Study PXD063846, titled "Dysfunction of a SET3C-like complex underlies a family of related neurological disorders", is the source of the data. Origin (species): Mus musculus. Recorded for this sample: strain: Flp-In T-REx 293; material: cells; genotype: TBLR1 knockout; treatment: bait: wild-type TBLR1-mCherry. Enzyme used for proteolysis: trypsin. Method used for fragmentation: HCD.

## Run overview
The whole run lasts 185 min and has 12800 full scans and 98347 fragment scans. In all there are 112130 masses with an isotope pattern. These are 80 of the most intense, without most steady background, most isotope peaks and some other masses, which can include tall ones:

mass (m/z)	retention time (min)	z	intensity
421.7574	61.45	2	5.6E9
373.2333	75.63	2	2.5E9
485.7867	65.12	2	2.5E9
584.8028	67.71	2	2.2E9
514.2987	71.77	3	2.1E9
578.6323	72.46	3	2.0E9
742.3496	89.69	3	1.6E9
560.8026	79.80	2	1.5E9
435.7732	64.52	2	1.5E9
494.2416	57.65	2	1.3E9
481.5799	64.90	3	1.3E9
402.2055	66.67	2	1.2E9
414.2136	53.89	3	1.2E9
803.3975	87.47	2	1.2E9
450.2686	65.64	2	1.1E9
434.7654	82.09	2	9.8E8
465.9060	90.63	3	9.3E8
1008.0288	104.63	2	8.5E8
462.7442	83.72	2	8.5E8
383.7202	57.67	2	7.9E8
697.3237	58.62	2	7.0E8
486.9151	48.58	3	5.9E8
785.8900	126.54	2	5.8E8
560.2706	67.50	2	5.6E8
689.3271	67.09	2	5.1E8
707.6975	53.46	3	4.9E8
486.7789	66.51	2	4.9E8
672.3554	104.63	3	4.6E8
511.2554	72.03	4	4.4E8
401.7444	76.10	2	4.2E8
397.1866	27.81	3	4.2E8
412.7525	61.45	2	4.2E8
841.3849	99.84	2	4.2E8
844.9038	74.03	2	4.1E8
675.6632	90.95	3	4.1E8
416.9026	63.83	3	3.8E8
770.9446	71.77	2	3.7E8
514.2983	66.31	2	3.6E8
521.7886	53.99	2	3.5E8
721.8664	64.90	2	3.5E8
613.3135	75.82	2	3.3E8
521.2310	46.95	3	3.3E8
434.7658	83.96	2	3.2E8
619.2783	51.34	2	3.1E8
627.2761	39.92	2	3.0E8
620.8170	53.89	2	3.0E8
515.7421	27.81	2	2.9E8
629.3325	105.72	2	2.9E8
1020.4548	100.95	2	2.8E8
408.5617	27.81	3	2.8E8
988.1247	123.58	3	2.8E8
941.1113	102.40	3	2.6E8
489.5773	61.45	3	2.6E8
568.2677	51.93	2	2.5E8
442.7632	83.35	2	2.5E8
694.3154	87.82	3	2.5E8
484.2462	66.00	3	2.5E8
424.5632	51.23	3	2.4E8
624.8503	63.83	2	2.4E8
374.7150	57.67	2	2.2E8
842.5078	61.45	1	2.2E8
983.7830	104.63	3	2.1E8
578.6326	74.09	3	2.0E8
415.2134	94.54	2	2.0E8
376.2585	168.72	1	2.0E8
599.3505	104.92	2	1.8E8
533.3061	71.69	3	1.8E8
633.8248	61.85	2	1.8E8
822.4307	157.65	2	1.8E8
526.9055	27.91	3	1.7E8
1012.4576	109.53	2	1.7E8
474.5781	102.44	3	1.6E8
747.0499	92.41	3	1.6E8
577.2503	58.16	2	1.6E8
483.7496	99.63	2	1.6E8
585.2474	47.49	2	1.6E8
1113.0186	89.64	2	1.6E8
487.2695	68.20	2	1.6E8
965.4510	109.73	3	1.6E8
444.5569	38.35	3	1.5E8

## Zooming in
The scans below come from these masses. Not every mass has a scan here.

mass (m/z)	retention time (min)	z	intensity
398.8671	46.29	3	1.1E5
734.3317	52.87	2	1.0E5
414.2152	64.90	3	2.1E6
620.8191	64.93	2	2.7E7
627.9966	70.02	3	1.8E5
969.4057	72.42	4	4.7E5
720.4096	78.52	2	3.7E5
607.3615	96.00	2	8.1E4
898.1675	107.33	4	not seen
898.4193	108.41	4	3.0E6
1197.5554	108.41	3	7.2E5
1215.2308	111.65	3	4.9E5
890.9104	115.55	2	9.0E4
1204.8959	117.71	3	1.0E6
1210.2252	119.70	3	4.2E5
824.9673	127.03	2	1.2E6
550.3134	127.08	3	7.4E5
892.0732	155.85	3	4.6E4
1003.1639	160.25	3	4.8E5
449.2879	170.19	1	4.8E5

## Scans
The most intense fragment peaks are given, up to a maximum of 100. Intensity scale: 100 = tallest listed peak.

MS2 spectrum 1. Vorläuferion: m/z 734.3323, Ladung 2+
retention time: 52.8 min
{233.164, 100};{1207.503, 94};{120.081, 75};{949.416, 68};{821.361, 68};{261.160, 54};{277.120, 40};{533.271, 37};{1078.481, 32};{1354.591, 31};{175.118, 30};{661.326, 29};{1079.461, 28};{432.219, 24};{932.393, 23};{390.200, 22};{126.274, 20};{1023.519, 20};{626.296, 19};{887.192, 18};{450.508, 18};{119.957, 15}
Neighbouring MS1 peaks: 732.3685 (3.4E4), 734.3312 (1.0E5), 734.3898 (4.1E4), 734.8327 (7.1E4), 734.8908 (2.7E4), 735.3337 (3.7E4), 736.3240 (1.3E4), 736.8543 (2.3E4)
Likeliest peptide: IFEEQC(cam)QTQER (confidence 0.99)
Peak labels: imm. F = 120.08 | y1 = 175.12 | a2 = 233.16 | b2 = 261.16 | internal FE = 277.12 | b3 = 390.20 | y3 = 432.22 | y4 = 533.27 | y5 = 661.33 | y6 = 821.36 | y7-NH3 = 932.39 | y7 = 949.42 | y9 = 1207.50 | y10 = 1354.59

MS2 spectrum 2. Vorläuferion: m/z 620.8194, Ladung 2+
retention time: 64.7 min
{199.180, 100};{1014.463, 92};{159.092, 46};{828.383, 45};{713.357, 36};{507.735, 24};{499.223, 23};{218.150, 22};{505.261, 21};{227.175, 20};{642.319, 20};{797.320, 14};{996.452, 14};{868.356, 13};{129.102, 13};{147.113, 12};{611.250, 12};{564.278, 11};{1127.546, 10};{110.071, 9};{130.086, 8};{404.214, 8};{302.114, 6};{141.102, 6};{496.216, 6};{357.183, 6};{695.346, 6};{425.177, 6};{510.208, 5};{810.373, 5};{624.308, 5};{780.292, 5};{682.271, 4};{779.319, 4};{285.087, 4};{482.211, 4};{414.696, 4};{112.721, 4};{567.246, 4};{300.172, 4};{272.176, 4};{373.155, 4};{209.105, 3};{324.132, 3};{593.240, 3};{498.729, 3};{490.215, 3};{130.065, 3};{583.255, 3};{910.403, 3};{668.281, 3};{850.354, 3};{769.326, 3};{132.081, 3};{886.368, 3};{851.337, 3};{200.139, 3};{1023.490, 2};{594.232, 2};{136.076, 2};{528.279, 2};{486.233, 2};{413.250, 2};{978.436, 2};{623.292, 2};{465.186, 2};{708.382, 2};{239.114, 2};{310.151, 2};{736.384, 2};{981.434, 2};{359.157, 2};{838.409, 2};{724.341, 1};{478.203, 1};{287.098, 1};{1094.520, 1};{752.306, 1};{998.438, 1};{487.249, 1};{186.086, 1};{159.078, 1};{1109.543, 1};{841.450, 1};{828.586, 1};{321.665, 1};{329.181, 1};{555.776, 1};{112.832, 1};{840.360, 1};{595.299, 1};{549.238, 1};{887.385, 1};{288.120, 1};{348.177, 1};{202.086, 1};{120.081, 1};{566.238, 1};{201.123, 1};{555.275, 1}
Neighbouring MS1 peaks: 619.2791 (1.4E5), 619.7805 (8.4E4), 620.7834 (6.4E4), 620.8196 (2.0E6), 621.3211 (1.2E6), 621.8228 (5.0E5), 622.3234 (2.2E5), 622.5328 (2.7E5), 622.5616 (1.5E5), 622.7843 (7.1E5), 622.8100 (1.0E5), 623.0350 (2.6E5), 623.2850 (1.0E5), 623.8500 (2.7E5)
Likeliest peptide: IIWDAHTGEAK (confidence 0.99)
Peak labels: imm. H = 110.07 | y1-H2O = 129.10 | y1-NH3 = 130.09 | y1 = 147.11 | internal TG = 159.08 | imm. W = 159.09 | a2 = 199.18 | y2-H2O = 200.14 | y2-NH3 = 201.12 | internal AH = 209.11 | y2 = 218.15 | b2 = 227.18 | internal HT = 239.11 | internal IW-CO = 272.18 | internal TGE = 288.12 | internal IW = 300.17 | internal WD = 302.11 | internal AHT = 310.15 | y6^2+ = 321.67 | internal DAH = 324.13 | y3-H2O = 329.18 | y7-H2O^2+ = 348.18 | y7^2+ = 357.18 | internal TGEA = 359.16 | y4 = 404.21 | b3 = 413.25 | y8^2+ = 414.70 | internal DAHT = 425.18 | internal IWDA = 486.23 | y5-H2O = 487.25 | y9-H2O^2+ = 498.73 | y9-NH3^2+ = 499.22 | y5 = 505.26 | y9^2+ = 507.74 | internal WDAH = 510.21 | b4 = 528.28 | y10-H2O^2+ = 555.28 | y10-H2O^2+ iso1 = 555.78 | y10^2+ = 564.28 | y6-H2O = 624.31 | y6 = 642.32 | y7-H2O = 695.35 | a6 = 708.38 | y7 = 713.36 | b6 = 736.38 | y8-H2O = 810.37 | y8 = 828.38 | y9-H2O = 996.45 | y9 = 1014.46 | b9 = 1023.49 | b10 = 1094.52 | y10-H2O = 1109.54 | y10 = 1127.55

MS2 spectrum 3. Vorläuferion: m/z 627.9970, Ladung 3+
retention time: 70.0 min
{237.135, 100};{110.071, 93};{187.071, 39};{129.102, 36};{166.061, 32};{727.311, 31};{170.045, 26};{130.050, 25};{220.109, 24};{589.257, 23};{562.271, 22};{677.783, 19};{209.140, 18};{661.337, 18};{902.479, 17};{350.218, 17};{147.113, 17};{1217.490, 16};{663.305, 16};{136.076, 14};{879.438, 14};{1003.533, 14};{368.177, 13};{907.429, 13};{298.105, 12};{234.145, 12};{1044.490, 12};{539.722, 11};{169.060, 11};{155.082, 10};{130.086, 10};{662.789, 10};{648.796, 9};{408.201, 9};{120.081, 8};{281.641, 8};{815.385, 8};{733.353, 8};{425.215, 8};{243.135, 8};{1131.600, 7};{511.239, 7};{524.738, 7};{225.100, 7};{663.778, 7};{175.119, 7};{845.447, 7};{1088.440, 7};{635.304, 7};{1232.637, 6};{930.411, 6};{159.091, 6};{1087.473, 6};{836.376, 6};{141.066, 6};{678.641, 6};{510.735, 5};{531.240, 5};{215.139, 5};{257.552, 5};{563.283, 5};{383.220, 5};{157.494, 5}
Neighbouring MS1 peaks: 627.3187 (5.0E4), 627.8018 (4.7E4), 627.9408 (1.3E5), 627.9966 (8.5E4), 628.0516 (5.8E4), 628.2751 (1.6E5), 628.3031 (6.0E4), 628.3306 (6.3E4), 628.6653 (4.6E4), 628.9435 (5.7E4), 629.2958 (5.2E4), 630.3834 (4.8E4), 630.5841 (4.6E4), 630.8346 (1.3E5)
Likeliest peptide: VHIWNTQTGALVHSYR (confidence 0.99)
Peak labels: imm. H = 110.07 | imm. Y = 136.08 | imm. W = 159.09 | y1 = 175.12 | a2 = 209.14 | b2 = 237.14 | y4^2+ = 281.64 | b3 = 350.22 | y3 = 425.22 | y4 = 562.27 | y5 = 661.34 | y7 = 845.45 | b7 = 879.44 | y8 = 902.48 | y9 = 1003.53 | y10 = 1131.60 | y11 = 1232.64

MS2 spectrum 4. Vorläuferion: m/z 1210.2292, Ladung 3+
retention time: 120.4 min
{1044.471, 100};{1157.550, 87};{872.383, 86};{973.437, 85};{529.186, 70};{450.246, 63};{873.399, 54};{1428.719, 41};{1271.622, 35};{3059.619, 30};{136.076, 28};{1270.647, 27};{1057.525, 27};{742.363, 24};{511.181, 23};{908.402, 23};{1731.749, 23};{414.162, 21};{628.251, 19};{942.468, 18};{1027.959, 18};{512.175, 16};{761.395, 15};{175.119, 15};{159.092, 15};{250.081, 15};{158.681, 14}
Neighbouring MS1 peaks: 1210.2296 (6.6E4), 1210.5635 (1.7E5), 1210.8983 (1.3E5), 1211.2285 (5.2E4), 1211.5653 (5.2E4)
Likeliest peptide: (ac)-EGGQDVPSNKDVTSLDWNSEGTLLATGSYDGFAR (confidence 0.35) or none of these (confidence 0.65)
Peak labels: imm. Y = 136.08 | imm. W = 159.09 | y1 = 175.12 | b4 = 414.16 | y4 = 450.25 | b5-H2O = 511.18 | b5 = 529.19 | b6 = 628.25 | y8 = 872.38 | y9 = 973.44 | b19-NH3^2+ = 1027.96 | y10 = 1044.47 | y11 = 1157.55 | y12 = 1270.65 | y14 = 1428.72

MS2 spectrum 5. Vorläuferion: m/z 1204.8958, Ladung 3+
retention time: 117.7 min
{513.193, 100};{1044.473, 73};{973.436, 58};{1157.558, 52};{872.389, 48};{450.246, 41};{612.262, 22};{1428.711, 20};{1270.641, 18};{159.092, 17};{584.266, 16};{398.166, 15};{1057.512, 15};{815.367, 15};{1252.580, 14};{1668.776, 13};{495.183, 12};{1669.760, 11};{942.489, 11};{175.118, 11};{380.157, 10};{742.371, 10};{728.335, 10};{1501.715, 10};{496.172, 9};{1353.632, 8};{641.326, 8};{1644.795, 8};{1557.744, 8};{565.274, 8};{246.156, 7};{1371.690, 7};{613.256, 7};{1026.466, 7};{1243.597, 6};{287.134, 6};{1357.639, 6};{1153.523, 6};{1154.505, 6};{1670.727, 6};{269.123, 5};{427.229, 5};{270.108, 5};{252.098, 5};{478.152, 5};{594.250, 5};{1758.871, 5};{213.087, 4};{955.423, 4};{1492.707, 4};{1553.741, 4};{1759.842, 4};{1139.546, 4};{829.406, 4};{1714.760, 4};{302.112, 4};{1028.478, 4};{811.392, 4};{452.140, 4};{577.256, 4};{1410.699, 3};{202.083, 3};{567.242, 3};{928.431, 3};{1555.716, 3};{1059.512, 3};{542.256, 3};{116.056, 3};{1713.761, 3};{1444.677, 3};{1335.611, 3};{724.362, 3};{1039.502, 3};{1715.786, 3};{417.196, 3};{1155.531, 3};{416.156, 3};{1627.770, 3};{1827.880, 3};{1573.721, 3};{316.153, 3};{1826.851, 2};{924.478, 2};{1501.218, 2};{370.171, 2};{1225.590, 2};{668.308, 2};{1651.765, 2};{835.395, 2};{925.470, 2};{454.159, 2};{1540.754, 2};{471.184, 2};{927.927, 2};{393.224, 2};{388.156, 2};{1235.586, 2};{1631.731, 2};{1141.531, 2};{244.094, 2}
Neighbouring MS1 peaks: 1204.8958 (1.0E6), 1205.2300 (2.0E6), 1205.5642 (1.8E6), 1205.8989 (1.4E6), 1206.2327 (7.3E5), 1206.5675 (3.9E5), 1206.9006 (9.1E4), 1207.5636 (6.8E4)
Likeliest peptide: (+26)-EGGQDVPSNKDVTSLDWNSEGTLLATGSYDGFAR (confidence 0.70) or none of these (confidence 0.30)
Peak labels: imm. W = 159.09 | y1 = 175.12 | internal SN = 202.08 | b2 = 213.09 | internal QD = 244.09 | y2 = 246.16 | b3-H2O = 252.10 | b3 = 270.11 | internal DW = 302.11 | a4 = 370.17 | b4-H2O = 380.16 | y3 = 393.22 | b4 = 398.17 | internal DWN = 416.16 | internal TSLD = 417.20 | internal PSNK = 427.23 | y4 = 450.25 | b5-H2O = 495.18 | b5-NH3 = 496.17 | b5 = 513.19 | internal PSNKD = 542.26 | y5 = 565.27 | b11^2+ = 577.26 | a6 = 584.27 | b6-H2O = 594.25 | b6 = 612.26 | internal PSNKDV = 641.33 | b13-H2O^2+ = 668.31 | y6 = 728.34 | y7 = 815.37 | y8 = 872.39 | b17^2+ = 927.93 | b17^2+ iso1 = 928.43 | y9-H2O = 955.42 | y9 = 973.44 | y10-H2O = 1026.47 | y10 = 1044.47 | y11-H2O = 1139.55 | y11 = 1157.56 | b12 = 1252.58 | y12 = 1270.64 | b13-H2O = 1335.61 | b13 = 1353.63 | y13 = 1371.69 | y14-H2O = 1410.70 | y14 = 1428.71 | y28-NH3^2+ = 1492.71 | y28^2+ = 1501.22 | b15 = 1553.74 | y15 = 1557.74 | y16-NH3 = 1627.77 | y16 = 1644.80 | b16 = 1668.78

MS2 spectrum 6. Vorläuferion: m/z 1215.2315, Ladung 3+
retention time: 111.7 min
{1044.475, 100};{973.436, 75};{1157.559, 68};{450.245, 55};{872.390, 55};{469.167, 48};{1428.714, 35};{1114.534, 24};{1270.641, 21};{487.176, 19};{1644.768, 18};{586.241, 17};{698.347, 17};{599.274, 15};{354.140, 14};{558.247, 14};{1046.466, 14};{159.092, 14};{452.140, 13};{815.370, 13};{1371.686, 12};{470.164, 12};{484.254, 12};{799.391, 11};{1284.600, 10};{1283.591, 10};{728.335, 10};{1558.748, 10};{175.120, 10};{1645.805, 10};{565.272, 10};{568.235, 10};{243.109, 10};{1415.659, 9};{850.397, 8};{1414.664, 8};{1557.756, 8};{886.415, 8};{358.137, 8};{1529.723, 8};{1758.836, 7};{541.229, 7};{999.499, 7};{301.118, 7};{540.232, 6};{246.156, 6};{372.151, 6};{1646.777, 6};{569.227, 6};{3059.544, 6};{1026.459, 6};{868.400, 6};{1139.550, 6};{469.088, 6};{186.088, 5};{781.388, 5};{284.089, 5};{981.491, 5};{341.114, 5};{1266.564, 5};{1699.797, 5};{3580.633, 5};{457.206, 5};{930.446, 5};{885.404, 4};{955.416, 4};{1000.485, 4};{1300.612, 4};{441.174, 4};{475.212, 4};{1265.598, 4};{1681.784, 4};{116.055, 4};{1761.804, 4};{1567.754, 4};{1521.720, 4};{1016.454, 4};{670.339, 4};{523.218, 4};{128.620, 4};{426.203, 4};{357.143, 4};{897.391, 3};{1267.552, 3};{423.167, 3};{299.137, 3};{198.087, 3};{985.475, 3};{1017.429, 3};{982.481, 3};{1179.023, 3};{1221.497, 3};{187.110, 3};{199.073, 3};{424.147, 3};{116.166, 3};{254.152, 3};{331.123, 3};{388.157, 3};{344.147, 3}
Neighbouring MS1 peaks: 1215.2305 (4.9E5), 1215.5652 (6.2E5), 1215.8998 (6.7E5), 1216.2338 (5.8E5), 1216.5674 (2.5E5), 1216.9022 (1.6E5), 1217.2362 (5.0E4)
Likeliest peptide: EGGQDVPSNK(cam)DVTSLDWNSEGTLLATGSYDGFAR (confidence 0.50) or EGGQDVPSNKD(cam)VTSLDWNSEGTLLATGSYDGFAR (confidence 0.20) or none of these (confidence 0.30)
Peak labels under the best match: imm. W = 159.09 | y1 = 175.12 | internal GQ = 186.09 | internal GGQ = 243.11 | y2 = 246.16 | internal PSN = 299.14 | internal NSE = 331.12 | b4-H2O = 354.14 | internal GGQD = 358.14 | b4 = 372.15 | y4 = 450.25 | b5-H2O = 469.17 | internal PSNK(cam) = 484.25 | b5 = 487.18 | y5 = 565.27 | b6-H2O = 568.24 | b6-NH3 = 569.23 | b6 = 586.24 | internal PSNK(cam)D = 599.27 | internal PSNK(cam)DV = 698.35 | y6 = 728.34 | y7 = 815.37 | b16^2+ = 850.40 | y8 = 872.39 | y9-H2O = 955.42 | y9 = 973.44 | y10-H2O = 1026.46 | y10 = 1044.48 | y11-H2O = 1139.55 | y11 = 1157.56 | b22-NH3^2+ = 1179.02 | b12-NH3 = 1266.56 | y12 = 1270.64 | b12 = 1283.59 | b12 iso1 = 1284.60 | b24^2+ = 1300.61 | y13 = 1371.69 | y14 = 1428.71 | y28^2+ = 1529.72 | y15 = 1557.76 | y15 iso1 = 1558.75 | y16 = 1644.77 | b16-H2O = 1681.78 | b16 = 1699.80 | y17 = 1758.84

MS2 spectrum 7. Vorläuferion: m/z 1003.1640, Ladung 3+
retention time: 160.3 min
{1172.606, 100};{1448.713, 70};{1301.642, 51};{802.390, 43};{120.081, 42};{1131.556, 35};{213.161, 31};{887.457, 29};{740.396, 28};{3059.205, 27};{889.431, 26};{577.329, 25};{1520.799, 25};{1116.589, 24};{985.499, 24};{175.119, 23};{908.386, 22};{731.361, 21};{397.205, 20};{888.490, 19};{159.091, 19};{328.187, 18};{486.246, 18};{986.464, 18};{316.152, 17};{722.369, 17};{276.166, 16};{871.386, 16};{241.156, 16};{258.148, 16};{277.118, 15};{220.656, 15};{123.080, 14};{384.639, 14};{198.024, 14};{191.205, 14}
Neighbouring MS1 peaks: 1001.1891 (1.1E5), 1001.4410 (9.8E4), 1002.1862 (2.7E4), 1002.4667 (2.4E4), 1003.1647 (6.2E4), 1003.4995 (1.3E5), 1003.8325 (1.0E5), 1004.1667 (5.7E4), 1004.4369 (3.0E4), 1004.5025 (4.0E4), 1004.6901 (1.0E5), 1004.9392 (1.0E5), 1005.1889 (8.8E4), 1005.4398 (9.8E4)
Likeliest peptide: (+26)-TLSSSTQASLEIDSLFEGIDFYTSITR (confidence 0.85) or none of these (confidence 0.15)
Peak labels: imm. F = 120.08 | y1 = 175.12 | a2 = 213.16 | b2 = 241.16 | y2 = 276.17 | internal FE = 277.12 | internal IDS = 316.15 | b3 = 328.19 | b4-H2O = 397.21 | y5 = 577.33 | b7 = 731.36 | y6 = 740.40 | b8 = 802.39 | y7 = 887.46 | b9 = 889.43 | b10-NH3 = 985.50 | b11 = 1131.56 | y10 = 1172.61 | y11 = 1301.64 | y12 = 1448.71

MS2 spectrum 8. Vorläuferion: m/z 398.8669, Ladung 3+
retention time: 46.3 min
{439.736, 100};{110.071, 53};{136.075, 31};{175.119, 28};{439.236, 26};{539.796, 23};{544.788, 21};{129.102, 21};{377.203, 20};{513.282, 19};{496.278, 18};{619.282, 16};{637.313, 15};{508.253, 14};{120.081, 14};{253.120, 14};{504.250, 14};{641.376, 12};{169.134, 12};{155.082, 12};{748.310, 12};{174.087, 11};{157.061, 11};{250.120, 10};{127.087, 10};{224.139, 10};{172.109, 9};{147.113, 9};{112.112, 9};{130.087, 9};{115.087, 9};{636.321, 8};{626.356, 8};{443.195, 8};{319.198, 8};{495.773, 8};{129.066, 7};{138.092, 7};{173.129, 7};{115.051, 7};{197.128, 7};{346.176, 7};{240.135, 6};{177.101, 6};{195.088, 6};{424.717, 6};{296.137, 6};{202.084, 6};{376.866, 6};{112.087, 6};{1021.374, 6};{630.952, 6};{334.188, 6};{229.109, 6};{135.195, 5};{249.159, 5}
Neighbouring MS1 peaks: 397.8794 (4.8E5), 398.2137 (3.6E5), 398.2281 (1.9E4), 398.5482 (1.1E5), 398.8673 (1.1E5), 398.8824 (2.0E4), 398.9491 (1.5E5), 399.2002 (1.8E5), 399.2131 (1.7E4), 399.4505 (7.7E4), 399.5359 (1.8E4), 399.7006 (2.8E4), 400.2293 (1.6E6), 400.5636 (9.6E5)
Likeliest peptide: (+26)-LGIHEDSQNR (confidence 0.80) or none of these (confidence 0.20)
Peak labels: imm. H = 110.07 | imm. R-NH3 = 112.09 | a1 = 112.11 | a2 = 169.13 | y1 = 175.12 | b2 = 197.13 | b4^2+ = 224.14 | b6^2+ = 346.18 | y7^2+ = 443.20 | y4 = 504.25 | y5 = 619.28 | y6 = 748.31

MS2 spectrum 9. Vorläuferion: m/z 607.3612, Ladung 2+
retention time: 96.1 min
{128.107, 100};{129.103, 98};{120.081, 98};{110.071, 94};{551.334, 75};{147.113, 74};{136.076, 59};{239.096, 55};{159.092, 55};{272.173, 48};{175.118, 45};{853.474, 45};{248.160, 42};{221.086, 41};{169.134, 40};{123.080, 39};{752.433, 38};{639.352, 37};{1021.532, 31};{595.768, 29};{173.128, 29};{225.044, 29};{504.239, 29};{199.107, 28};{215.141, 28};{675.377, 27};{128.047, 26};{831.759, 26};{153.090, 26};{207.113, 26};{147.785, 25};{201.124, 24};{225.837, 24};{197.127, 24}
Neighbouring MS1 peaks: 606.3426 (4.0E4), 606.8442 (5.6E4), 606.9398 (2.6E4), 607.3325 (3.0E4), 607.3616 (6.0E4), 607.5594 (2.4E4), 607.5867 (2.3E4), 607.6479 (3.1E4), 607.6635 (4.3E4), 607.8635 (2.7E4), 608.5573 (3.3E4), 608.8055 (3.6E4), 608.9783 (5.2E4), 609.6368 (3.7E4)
Likeliest peptide: (+26)-RVLDELTLTK (confidence 0.75) or none of these (confidence 0.25)
Peak labels: y1-H2O = 129.10 | y1 = 147.11 | y2 = 248.16 | b5 = 639.35 | b6 = 752.43 | b7 = 853.47

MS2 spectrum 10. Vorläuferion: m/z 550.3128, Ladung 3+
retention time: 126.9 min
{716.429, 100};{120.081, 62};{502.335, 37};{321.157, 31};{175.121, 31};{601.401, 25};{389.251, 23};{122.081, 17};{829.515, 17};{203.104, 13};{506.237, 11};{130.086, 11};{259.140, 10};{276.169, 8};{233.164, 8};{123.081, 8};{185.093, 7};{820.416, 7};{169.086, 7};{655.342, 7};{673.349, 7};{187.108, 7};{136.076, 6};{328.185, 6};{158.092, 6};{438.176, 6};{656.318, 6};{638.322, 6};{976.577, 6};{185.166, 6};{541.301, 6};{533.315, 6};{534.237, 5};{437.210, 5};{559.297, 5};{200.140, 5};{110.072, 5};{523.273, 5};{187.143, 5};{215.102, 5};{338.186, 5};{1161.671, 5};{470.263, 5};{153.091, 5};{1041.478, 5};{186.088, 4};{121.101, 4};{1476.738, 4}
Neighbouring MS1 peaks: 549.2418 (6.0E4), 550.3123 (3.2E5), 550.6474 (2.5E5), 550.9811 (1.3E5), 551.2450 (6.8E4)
Likeliest peptide: TTITAANFIDVIITR (confidence 0.99)
Peak labels: imm. F = 120.08 | y1-NH3 = 158.09 | y1 = 175.12 | b2-H2O = 185.09 | internal AN = 186.09 | internal DV-CO = 187.11 | b2 = 203.10 | internal DV = 215.10 | y2-NH3 = 259.14 | y2 = 276.17 | internal IDV = 328.19 | y3 = 389.25 | b5-H2O = 470.26 | y4 = 502.34 | b6-H2O = 541.30 | y5 = 601.40 | b7-H2O = 655.34 | b7-NH3 = 656.32 | b7 = 673.35 | y6 = 716.43 | b8 = 820.42 | y7 = 829.52 | y8 = 976.58 | y10 = 1161.67

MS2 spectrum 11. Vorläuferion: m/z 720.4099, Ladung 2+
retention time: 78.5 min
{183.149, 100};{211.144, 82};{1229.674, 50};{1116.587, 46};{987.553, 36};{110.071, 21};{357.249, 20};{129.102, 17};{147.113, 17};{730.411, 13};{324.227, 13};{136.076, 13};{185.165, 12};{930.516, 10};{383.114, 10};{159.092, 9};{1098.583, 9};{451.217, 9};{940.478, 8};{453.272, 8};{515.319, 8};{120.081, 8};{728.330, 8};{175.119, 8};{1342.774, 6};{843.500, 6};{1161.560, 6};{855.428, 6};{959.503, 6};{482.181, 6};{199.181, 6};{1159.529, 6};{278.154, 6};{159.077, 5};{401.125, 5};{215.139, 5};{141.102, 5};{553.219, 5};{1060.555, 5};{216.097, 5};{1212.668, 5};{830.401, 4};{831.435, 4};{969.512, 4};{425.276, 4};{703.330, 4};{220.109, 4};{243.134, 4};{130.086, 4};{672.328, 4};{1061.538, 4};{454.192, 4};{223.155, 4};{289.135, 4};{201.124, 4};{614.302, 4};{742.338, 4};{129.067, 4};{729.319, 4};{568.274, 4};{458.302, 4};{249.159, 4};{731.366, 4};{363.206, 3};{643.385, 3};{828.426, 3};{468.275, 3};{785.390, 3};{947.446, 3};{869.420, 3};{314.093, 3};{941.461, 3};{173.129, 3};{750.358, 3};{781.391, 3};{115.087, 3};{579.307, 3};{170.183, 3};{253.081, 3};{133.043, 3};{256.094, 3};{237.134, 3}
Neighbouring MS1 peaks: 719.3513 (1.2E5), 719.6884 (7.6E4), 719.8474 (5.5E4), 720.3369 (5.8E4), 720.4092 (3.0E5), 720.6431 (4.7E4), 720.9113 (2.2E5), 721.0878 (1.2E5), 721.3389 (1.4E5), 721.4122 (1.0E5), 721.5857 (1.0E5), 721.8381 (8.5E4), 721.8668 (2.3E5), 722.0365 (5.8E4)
Likeliest peptide: PIIEGSISQGTPIK (confidence 0.99)
Peak labels: y1-H2O = 129.10 | y1-NH3 = 130.09 | y1 = 147.11 | internal GT = 159.08 | internal SI-CO = 173.13 | a2 = 183.15 | internal SI = 201.12 | b2 = 211.14 | internal IE-CO = 215.14 | internal SQ = 216.10 | internal IE = 243.13 | b3 = 324.23 | y3 = 357.25 | a4 = 425.28 | b4 = 453.27 | y4 = 458.30 | y5 = 515.32 | b6-H2O = 579.31 | y6 = 643.39 | y7 = 730.41 | y8 = 843.50 | y9 = 930.52 | y10 = 987.55 | y11-H2O = 1098.58 | y11 = 1116.59 | y12-NH3 = 1212.67 | y12 = 1229.67 | y13 = 1342.77

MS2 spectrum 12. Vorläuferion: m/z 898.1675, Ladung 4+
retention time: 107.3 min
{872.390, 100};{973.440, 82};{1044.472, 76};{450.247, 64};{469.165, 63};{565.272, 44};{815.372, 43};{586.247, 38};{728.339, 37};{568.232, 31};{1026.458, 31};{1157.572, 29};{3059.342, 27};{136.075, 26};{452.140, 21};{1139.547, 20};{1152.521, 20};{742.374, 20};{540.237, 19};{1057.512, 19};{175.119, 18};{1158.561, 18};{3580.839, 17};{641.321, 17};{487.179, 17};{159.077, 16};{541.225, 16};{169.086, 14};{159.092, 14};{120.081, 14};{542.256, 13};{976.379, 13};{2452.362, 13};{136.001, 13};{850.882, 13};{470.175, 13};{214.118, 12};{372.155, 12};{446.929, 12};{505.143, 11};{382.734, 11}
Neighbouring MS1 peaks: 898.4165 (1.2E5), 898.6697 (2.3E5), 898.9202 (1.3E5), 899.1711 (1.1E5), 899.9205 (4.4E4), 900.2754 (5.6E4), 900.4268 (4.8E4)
Likeliest peptide: EGGQDVPSNKDVTSLDWN(deam)SEGTLLATGSYDGFAR selected as M+2 (confidence 0.45) or EGGQDVPSN(deam)KDVTSLDWNSEGTLLATGSYDGFAR selected as M+2 (confidence 0.40) or none of these (confidence 0.15)
Peak labels under the best match: imm. F = 120.08 | imm. Y = 136.08 | a2 = 159.08 | imm. W = 159.09 | y1 = 175.12 | b4 = 372.16 | y4 = 450.25 | b5-H2O = 469.17 | b5 = 487.18 | internal PSNKD = 542.26 | y5 = 565.27 | b6-H2O = 568.23 | b6 = 586.25 | y6 = 728.34 | y7 = 815.37 | y8 = 872.39 | y9 = 973.44 | y10-H2O = 1026.46 | y10 = 1044.47 | y11-H2O = 1139.55 | y11 = 1157.57

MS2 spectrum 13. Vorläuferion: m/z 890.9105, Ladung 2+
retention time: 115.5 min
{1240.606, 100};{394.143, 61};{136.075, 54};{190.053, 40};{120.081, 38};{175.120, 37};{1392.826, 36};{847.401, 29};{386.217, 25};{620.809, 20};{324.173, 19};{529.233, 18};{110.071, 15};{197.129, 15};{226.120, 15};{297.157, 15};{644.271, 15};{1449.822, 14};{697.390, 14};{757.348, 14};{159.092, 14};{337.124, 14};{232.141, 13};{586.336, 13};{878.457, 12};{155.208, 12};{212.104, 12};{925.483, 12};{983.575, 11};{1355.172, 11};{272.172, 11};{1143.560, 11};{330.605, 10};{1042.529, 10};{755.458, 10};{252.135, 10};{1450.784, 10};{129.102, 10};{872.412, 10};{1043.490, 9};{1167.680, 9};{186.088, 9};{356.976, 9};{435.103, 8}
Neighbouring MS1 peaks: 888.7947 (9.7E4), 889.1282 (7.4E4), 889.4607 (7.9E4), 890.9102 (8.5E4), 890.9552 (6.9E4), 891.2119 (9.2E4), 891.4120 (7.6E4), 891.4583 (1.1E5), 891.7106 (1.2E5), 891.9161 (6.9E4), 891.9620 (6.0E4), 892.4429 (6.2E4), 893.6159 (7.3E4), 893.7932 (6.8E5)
Likeliest peptide: (ac)-M(ox)FGFPTATLLDC(cam)HGR (confidence 0.99)
Peak labels: imm. H = 110.07 | imm. F = 120.08 | y1 = 175.12 | b1 = 190.05 | y2 = 232.14 | b2 = 337.12 | b3 = 394.14 | y4 = 529.23 | y11^2+ = 620.81 | y6 = 757.35 | b8-CH4SO = 847.40 | y10 = 1143.56 | y11 = 1240.61

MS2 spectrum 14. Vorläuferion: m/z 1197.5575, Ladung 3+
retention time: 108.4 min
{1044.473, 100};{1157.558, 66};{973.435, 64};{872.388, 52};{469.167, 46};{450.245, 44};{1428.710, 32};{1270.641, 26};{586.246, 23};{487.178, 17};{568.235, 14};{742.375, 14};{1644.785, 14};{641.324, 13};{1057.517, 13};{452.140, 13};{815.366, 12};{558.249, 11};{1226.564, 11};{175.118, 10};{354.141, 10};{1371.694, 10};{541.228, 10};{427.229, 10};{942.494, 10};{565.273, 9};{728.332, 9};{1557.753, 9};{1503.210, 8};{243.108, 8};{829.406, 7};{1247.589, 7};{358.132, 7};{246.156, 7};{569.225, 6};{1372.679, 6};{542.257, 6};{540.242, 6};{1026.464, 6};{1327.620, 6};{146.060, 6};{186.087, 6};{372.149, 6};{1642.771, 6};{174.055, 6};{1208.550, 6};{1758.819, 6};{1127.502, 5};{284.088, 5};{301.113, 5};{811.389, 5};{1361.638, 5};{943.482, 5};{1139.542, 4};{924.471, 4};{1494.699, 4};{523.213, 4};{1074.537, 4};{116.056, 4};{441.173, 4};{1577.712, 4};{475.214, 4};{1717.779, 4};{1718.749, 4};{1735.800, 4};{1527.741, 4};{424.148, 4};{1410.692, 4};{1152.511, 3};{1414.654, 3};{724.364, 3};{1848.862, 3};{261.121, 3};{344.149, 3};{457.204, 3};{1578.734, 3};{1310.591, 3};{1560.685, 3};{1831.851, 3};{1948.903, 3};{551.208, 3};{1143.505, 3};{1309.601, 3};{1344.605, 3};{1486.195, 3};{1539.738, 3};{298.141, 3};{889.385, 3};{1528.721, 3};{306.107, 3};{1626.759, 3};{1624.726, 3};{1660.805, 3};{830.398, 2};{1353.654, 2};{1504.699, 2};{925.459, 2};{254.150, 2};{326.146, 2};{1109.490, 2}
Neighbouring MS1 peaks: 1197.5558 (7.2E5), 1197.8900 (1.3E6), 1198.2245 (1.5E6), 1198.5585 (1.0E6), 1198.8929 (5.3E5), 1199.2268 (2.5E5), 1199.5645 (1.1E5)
Likeliest peptide: EGGQDVPSNKDVTSLDW(kyn)NSEGTLLATGSYDGFAR (confidence 0.90)
Peak labels: y1 = 175.12 | internal GQ = 186.09 | internal GGQ = 243.11 | y2 = 246.16 | internal GQD = 301.11 | internal DW(kyn) = 306.11 | b4-H2O = 354.14 | internal GGQD = 358.13 | b4 = 372.15 | internal PSNK = 427.23 | y4 = 450.25 | b5-H2O = 469.17 | b5 = 487.18 | internal PSNKD = 542.26 | a6 = 558.25 | y5 = 565.27 | b6-H2O = 568.24 | b6-NH3 = 569.23 | b6 = 586.25 | internal PSNKDV = 641.32 | y6 = 728.33 | y7 = 815.37 | y8 = 872.39 | y9 = 973.44 | y10-H2O = 1026.46 | y10 = 1044.47 | b11-H2O = 1109.49 | b11 = 1127.50 | y11-H2O = 1139.54 | y11 = 1157.56 | b12-H2O = 1208.55 | b12 = 1226.56 | y12 = 1270.64 | b13-NH3 = 1310.59 | b13 = 1327.62 | y13 = 1371.69 | y14-H2O = 1410.69 | b14 = 1414.65 | y14 = 1428.71 | y28-NH3^2+ = 1494.70 | y28^2+ = 1503.21 | b29-H2O^2+ = 1504.70 | y15-H2O = 1539.74 | y15 = 1557.75 | y16 = 1644.79 | y17 = 1758.82 | y18 = 1948.90

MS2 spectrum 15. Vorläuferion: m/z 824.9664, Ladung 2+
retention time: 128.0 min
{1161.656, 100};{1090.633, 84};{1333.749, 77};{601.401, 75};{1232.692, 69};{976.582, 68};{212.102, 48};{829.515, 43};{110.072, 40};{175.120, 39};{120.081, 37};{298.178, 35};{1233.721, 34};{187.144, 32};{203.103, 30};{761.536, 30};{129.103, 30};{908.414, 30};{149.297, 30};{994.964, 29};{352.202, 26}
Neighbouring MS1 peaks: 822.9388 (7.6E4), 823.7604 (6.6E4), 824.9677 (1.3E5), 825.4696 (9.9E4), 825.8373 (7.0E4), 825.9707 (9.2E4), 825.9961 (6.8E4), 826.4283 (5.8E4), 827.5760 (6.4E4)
The same neutral mass as scan 10, at another charge. Recurring here: that scan's b2, y1, y5, y7, y8 and y10.
Likeliest peptide: TTITAANFIDVIITR (confidence 0.99)
Peak labels: imm. F = 120.08 | y1 = 175.12 | b2 = 203.10 | b3-H2O = 298.18 | y5 = 601.40 | y7 = 829.52 | y8 = 976.58 | y9 = 1090.63 | y10 = 1161.66 | y11 = 1232.69 | y12 = 1333.75

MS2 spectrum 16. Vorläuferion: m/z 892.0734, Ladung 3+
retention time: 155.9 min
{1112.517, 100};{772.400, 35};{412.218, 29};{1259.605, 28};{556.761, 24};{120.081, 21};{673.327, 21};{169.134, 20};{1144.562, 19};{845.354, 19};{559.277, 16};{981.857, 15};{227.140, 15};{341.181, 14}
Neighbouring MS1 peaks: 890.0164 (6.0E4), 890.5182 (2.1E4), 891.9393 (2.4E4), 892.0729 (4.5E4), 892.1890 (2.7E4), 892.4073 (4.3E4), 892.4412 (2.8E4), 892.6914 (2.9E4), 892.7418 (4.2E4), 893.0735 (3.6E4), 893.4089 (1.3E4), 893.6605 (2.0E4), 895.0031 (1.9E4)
Likeliest peptide: (+26)-SLNAFNVGDDC(cam)PVFPGLFEFC(cam)SR (confidence 0.40) or none of these (confidence 0.60)
Peak labels: imm. F = 120.08 | b2 = 227.14 | b3 = 341.18 | b4 = 412.22 | y9^2+ = 556.76 | b5 = 559.28 | b6 = 673.33 | b7 = 772.40 | y6 = 845.35 | y9 = 1112.52 | y10 = 1259.61

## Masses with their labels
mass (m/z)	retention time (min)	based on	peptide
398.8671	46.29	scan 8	(+26)-LGIHEDSQNR (uncertain)
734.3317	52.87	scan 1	IFEEQC(cam)QTQER
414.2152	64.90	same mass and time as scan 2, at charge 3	IIWDAHTGEAK
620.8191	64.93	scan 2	IIWDAHTGEAK
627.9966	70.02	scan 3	VHIWNTQTGALVHSYR
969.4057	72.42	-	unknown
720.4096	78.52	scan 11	PIIEGSISQGTPIK
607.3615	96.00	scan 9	(+26)-RVLDELTLTK (uncertain)
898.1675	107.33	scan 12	EGGQDVPSNKDVTSLDWN(deam)SEGTLLATGSYDGFAR selected as M+2 (uncertain)
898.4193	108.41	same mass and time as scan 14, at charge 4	EGGQDVPSNKDVTSLDW(kyn)NSEGTLLATGSYDGFAR
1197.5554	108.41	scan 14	EGGQDVPSNKDVTSLDW(kyn)NSEGTLLATGSYDGFAR
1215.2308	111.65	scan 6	EGGQDVPSNK(cam)DVTSLDWNSEGTLLATGSYDGFAR (uncertain)
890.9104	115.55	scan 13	(ac)-M(ox)FGFPTATLLDC(cam)HGR
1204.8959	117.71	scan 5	(+26)-EGGQDVPSNKDVTSLDWNSEGTLLATGSYDGFAR (uncertain)
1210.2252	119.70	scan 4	(ac)-EGGQDVPSNKDVTSLDWNSEGTLLATGSYDGFAR (only a guess)
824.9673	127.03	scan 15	TTITAANFIDVIITR
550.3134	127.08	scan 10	TTITAANFIDVIITR
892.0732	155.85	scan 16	(+26)-SLNAFNVGDDC(cam)PVFPGLFEFC(cam)SR (only a guess)
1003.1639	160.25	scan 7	(+26)-TLSSSTQASLEIDSLFEGIDFYTSITR
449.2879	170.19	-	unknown